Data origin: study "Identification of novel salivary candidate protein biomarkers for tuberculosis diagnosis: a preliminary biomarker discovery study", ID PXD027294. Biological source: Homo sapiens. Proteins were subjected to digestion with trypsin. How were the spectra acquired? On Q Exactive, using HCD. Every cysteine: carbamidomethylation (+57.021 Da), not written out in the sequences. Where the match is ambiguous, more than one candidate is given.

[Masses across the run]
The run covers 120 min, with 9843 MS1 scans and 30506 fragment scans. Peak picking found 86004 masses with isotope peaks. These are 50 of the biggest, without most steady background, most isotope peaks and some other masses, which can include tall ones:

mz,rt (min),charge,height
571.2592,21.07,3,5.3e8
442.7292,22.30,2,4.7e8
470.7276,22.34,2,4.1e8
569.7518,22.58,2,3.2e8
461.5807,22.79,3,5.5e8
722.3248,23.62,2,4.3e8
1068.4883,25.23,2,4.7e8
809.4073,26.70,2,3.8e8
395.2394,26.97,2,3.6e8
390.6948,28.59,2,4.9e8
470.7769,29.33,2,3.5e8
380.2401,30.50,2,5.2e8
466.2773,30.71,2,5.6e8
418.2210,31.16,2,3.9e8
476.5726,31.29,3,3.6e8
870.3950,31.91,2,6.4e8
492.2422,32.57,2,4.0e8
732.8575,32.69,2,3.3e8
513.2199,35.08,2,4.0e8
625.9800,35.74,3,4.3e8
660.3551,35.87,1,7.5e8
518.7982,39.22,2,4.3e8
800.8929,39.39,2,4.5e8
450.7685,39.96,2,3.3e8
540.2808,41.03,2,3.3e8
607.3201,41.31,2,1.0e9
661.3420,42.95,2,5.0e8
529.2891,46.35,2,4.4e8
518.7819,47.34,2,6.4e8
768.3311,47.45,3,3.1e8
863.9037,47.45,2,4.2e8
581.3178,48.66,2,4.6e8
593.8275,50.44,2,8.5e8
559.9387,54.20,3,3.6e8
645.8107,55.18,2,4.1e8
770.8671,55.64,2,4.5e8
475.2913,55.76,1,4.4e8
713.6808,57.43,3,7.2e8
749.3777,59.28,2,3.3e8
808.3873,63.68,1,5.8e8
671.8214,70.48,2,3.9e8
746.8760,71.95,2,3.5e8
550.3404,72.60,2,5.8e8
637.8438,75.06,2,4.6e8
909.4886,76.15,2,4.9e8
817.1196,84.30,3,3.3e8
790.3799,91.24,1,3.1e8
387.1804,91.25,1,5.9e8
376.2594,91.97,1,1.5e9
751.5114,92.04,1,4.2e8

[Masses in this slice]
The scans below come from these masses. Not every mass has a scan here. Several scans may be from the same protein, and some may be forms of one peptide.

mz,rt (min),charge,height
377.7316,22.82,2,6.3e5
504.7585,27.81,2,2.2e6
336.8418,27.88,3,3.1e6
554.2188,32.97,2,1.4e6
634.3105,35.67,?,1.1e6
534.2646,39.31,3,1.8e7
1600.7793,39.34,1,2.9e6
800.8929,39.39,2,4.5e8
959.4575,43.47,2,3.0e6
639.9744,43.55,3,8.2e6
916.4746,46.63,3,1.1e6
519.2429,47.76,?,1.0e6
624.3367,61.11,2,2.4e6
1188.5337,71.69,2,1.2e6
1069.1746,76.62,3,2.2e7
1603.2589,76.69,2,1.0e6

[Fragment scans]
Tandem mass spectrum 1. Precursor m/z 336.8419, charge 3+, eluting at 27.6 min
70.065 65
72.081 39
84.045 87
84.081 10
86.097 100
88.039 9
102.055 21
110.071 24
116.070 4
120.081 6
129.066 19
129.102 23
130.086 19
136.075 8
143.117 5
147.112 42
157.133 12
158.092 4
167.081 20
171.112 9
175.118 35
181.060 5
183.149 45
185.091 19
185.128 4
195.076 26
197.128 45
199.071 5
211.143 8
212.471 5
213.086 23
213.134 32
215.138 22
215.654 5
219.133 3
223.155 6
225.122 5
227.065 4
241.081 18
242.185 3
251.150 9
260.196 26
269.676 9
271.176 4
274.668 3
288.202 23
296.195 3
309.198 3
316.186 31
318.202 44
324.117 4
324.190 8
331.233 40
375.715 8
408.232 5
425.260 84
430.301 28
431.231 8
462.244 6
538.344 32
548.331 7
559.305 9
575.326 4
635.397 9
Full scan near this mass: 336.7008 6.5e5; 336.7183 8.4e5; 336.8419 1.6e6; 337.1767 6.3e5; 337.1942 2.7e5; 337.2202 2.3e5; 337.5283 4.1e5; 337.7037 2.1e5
Rank 1: EEDPIHLR, probability 99%
Ion assignments:
175.118  y1
288.202  y2
425.260  y3
213.134  y3^2
538.344  y4
269.676  y4^2
635.397  y5
318.202  y5^2
212.471  y5^3
375.715  y6^2
158.092  y1-NH3
271.176  y2-NH3
408.232  y3-NH3
431.231  y7-H2O^2
241.081  b2-H2O
102.055  a1
183.149  PI-CO internal
185.091  DP-CO internal
211.143  PI internal
213.086  DP internal
223.155  IH-CO internal
251.150  IH internal
70.065  immonium P
84.045  immonium E-H2O
86.097  immonium L/I
88.039  immonium D
110.071  immonium H

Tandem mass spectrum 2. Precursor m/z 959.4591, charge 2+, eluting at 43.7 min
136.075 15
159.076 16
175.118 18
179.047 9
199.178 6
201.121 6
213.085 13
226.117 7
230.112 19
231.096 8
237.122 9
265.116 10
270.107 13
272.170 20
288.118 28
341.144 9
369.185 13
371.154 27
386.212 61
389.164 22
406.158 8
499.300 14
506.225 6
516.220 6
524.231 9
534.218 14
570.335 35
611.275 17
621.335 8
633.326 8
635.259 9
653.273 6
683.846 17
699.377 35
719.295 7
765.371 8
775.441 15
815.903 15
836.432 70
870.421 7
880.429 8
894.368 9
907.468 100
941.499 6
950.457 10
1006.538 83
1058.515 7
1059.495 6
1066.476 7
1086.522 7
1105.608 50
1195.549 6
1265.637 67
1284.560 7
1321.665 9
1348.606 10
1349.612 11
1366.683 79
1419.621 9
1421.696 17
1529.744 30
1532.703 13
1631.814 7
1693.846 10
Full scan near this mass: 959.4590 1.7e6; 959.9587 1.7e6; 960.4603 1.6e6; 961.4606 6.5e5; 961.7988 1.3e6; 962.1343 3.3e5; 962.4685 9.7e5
Rank 1: TGETYTCVVAHEALPNR, probability 99%
Ion assignments:
175.118  y1
386.212  y3
499.300  y4
570.335  y5
699.377  y6
836.432  y7
907.468  y8
1006.538  y9
1105.608  y10
1265.637  y11
633.326  y11^2
1366.683  y12
683.846  y12^2
1529.744  y13
765.371  y13^2
815.903  y14^2
880.429  y15^2
159.076  b2
288.118  b3
389.164  b4
653.273  b6
1419.621  b13
1532.703  b14
369.185  y3-NH3
270.107  b3-H2O
371.154  b4-H2O
534.218  b5-H2O
635.259  b6-H2O
894.368  b8-H2O
950.457  precursor-H2O^2
213.085  ET-H2O internal
231.096  ET internal
237.122  TY-CO internal
265.116  TY internal
136.075  immonium Y

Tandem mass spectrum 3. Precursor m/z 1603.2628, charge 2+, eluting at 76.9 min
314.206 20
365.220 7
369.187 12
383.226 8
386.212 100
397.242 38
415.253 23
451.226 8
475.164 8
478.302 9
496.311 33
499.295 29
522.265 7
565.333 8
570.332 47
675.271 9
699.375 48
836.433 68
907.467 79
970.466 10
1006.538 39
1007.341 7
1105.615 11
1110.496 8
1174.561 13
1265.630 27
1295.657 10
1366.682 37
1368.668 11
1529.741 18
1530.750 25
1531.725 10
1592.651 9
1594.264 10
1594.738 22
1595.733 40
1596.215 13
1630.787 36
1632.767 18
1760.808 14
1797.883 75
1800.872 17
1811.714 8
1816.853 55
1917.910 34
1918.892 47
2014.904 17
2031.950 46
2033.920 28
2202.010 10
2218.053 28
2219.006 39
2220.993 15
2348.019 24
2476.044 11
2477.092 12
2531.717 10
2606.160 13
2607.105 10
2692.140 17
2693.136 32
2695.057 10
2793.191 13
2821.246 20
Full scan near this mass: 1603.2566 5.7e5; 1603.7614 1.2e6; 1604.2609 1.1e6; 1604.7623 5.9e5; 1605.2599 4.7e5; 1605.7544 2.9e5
Relative to scan 2, this peptide measures about 1287.61 Da heavier. The peaks in common include that scan's y6, y7, y8, y9, y10, y11, y12 and y13.
Rank 1: SILTVSEEEWNTGETYTCVVAHEALPNR, probability 99%
Ion assignments:
386.212  y3
499.295  y4
570.332  y5
699.375  y6
836.433  y7
907.467  y8
1006.538  y9
1105.615  y10
1265.630  y11
1366.682  y12
1529.741  y13
1630.787  y14
1816.853  y16
1917.910  y17
2031.950  y18
314.206  b3
415.253  b4
1174.561  b10
369.187  y3-NH3
2014.904  y18-NH3
397.242  b4-H2O
496.311  b5-H2O
970.466  b9-H2O
1594.738  precursor-NH3^2
451.226  HEAL internal
475.164  SEEE internal
1530.750  y13 iso1

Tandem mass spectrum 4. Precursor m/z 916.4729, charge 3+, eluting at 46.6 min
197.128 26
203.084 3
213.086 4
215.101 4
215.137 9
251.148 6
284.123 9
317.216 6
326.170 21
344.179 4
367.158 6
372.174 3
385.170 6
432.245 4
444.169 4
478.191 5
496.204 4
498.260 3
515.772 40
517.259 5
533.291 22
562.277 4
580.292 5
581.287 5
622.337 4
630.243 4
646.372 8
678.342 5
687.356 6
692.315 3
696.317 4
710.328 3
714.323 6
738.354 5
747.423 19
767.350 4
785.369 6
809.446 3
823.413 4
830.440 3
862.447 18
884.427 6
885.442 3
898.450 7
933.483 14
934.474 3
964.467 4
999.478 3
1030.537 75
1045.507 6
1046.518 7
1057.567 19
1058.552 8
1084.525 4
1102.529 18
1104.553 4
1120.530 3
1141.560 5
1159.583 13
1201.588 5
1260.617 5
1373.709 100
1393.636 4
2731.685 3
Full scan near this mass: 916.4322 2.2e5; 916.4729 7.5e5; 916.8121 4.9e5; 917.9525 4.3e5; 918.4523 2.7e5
Rank 1: unknown

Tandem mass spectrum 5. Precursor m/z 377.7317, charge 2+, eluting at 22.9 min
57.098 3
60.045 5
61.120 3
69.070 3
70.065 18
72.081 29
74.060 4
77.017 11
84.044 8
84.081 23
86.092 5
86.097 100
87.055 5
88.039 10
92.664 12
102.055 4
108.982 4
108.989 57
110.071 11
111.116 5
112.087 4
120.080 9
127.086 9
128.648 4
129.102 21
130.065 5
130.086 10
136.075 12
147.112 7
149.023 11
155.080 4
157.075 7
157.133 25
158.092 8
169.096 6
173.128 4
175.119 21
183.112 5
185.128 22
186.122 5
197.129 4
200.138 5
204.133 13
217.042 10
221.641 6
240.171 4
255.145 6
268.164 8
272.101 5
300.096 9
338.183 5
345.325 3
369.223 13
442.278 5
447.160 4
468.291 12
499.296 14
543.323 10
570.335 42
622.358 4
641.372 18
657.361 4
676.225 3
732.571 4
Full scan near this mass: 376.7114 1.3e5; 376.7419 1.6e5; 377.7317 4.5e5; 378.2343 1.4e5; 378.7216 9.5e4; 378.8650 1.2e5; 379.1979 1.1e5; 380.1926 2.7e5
Rank 1: LAAGPGIR, probability 99%
Ion assignments:
175.119  y1
442.278  y4
221.641  y4^2
499.296  y5
570.335  y6
641.372  y7
185.128  b2
158.092  y1-NH3
157.133  a2
369.223  precursor-NH3^2
268.164  PGI internal
70.065  immonium P
86.097  immonium L/I
112.087  immonium R-NH3

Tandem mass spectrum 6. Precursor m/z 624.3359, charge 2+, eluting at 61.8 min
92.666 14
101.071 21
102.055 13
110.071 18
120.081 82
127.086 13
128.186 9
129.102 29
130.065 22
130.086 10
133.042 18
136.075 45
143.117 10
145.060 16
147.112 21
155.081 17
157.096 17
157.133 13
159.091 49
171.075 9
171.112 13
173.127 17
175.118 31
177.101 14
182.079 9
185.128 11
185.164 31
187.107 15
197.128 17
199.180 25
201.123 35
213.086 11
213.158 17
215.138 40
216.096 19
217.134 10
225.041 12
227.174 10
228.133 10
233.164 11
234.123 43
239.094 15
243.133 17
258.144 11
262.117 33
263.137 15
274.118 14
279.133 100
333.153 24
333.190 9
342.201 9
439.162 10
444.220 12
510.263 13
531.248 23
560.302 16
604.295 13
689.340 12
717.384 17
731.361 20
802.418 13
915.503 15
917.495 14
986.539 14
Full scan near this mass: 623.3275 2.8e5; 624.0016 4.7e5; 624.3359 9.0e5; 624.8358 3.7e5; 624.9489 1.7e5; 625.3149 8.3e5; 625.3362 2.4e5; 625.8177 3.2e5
Rank 1: NFALLEDVQAK, probability 99%
Ion assignments:
147.112  y1
560.302  y5
689.340  y6
802.418  y7
915.503  y8
986.539  y9
262.117  b2
333.153  b3
129.102  y1-H2O
130.086  y1-NH3
201.123  y2-NH3
234.123  a2
101.071  immonium Q
102.055  immonium E
120.081  immonium F

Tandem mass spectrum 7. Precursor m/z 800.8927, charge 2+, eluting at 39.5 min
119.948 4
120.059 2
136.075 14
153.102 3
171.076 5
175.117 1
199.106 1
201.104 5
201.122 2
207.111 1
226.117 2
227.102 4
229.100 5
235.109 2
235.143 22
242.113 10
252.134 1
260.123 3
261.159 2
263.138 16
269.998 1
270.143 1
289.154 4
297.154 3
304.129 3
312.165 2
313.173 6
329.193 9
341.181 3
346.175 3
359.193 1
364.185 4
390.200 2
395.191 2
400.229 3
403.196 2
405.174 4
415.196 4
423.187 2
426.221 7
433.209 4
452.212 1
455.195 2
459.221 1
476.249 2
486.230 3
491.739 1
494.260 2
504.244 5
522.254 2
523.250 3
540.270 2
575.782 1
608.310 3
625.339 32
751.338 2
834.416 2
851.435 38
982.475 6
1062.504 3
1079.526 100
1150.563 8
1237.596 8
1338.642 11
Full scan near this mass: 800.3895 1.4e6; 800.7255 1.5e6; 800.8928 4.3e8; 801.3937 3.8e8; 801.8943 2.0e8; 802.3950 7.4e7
Rank 1: YVTSAPMPEPQAPGR, probability 99%
Ion assignments:
175.117  y1
329.193  y3
400.229  y4
625.339  y6
851.435  y8
426.221  y8^2
982.475  y9
491.739  y9^2
1079.526  y10
540.270  y10^2
1150.563  y11
575.782  y11^2
1237.596  y12
1338.642  y13
263.138  b2
364.185  b3
522.254  b5
312.165  y3-NH3
608.310  y6-NH3
1062.504  y10-NH3
346.175  b3-H2O
433.209  b4-H2O
504.244  b5-H2O
235.143  a2
494.260  a5
199.106  PE-CO internal
201.104  PM-CO internal
201.122  VT internal
226.117  PQ internal
227.102  PE internal
229.100  PM internal
242.113  TSA-H2O internal
260.123  TSA internal
297.154  PQA internal
359.193  VTSA internal
452.212  PEPQ internal
455.195  PMPE internal
523.250  PEPQA internal
136.075  immonium Y

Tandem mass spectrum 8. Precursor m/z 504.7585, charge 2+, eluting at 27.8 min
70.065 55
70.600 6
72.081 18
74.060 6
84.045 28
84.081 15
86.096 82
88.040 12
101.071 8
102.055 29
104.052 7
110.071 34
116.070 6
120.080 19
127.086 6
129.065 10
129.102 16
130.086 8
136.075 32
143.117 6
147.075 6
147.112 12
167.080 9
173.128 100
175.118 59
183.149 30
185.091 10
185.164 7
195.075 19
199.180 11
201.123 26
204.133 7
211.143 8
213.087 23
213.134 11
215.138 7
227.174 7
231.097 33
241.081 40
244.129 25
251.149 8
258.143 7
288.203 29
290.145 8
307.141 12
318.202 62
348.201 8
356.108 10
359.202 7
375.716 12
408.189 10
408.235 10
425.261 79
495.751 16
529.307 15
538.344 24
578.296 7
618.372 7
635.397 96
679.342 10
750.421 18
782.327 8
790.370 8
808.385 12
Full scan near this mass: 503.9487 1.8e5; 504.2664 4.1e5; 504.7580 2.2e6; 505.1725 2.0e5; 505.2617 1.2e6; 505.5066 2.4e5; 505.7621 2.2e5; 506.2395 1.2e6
The same neutral mass as scan 1, at another charge and at about the same time. The peaks in common include that scan's y1, y2, y3, y4, y5, y5^2 and y6^2.
Rank 1: EEDPIHLR, probability 99%
Ion assignments:
175.118  y1
288.203  y2
425.261  y3
538.344  y4
635.397  y5
318.202  y5^2
750.421  y6
375.716  y6^2
408.235  y3-NH3
618.372  y5-NH3
241.081  b2-H2O
356.108  b3-H2O
102.055  a1
231.097  a2
495.751  precursor-H2O^2
183.149  PI-CO internal
185.091  DP-CO internal
211.143  PI internal
213.087  DP internal
251.149  IH internal
348.201  PIH internal
70.065  immonium P
84.045  immonium E-H2O
86.096  immonium L/I
88.040  immonium D
110.071  immonium H

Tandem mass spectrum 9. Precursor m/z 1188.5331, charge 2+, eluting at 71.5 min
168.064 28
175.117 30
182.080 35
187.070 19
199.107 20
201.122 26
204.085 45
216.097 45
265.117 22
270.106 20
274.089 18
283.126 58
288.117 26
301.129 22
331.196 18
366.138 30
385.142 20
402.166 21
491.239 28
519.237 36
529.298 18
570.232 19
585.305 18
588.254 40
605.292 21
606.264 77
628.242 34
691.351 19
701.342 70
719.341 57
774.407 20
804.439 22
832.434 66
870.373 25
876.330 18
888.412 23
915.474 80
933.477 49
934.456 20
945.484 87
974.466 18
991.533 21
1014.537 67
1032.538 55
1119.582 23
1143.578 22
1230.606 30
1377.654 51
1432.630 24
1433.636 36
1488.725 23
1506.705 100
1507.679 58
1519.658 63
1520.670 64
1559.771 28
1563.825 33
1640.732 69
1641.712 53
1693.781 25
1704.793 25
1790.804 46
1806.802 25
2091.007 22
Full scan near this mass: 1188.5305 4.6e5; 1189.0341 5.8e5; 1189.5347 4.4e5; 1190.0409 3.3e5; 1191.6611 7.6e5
Rank 1: YFAHSILTVSEEEWNTGETY, probability 99%
Ion assignments:
182.080  y1
283.126  y2
570.232  y5
870.373  y7
519.237  b4
606.264  b5
719.341  b6
832.434  b7
933.477  b8
1032.538  b9
1119.582  b10
1377.654  b12
1506.705  b13
1806.802  b15
265.117  y2-H2O
588.254  b5-H2O
701.342  b6-H2O
915.474  b8-H2O
1014.537  b9-H2O
1230.606  b11-H2O
1488.725  b13-H2O
491.239  a4
691.351  a6
804.439  a7
187.070  GE internal
201.122  SI internal
216.097  NT internal
270.106  TGE-H2O internal
288.117  TGE internal
301.129  WN internal

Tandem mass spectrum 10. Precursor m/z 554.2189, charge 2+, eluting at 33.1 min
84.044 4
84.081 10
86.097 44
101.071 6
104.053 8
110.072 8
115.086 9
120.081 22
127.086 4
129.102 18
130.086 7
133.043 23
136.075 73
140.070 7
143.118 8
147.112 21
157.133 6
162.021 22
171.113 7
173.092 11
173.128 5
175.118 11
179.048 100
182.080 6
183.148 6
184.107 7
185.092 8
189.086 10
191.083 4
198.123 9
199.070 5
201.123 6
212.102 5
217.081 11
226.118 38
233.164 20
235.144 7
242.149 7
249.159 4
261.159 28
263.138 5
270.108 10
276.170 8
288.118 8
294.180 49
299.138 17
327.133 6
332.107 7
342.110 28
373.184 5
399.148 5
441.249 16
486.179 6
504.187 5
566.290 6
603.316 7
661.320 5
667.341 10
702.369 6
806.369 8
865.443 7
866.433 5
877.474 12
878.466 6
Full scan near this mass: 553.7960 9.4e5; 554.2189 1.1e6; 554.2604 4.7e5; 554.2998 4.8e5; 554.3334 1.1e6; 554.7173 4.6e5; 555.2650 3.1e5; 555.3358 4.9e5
Rank 1: SEDTAVYYC, probability 98%
Ion assignments:
179.048  y1
342.110  y2
217.081  b2
332.107  b3
504.187  b5
199.070  b2-H2O
486.179  b5-H2O
189.086  a2
270.108  DTA-H2O internal
288.118  DTA internal
84.044  immonium E-H2O
133.043  immonium C(cam)
136.075  immonium Y

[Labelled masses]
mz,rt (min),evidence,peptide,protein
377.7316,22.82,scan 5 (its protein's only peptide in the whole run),LAAGPGIR,ATRN (rests on one peptide)
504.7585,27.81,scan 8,EEDPIHLR,FCGR3A (or a close relative)
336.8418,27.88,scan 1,EEDPIHLR,FCGR3A (or a close relative)
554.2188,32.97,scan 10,SEDTAVYYC,IGHV1-69D (or a close relative)
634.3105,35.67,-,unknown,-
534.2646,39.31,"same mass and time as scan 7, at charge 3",YVTSAPMPEPQAPGR,IGHM (or a close relative)
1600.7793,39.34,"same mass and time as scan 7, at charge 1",YVTSAPMPEPQAPGR,IGHM (or a close relative)
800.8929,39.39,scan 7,YVTSAPMPEPQAPGR,IGHM (or a close relative)
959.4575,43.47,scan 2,TGETYTCVVAHEALPNR,IGHM
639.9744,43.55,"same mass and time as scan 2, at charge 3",TGETYTCVVAHEALPNR,IGHM
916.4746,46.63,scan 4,unknown,-
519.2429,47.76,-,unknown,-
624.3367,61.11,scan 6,NFALLEDVQAK,SERPINB4
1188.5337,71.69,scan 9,YFAHSILTVSEEEWNTGETY,IGHM
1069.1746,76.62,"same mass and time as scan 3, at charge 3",SILTVSEEEWNTGETYTCVVAHEALPNR,IGHM
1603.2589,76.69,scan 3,SILTVSEEEWNTGETYTCVVAHEALPNR,IGHM

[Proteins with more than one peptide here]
- Scans 2, 3, 7 and 9: 4 peptides of Immunoglobulin heavy constant mu (IGHM, P01871). These scans cover residues 377-423 of its 474 residues. 1 of the peptides could also come from a close relative.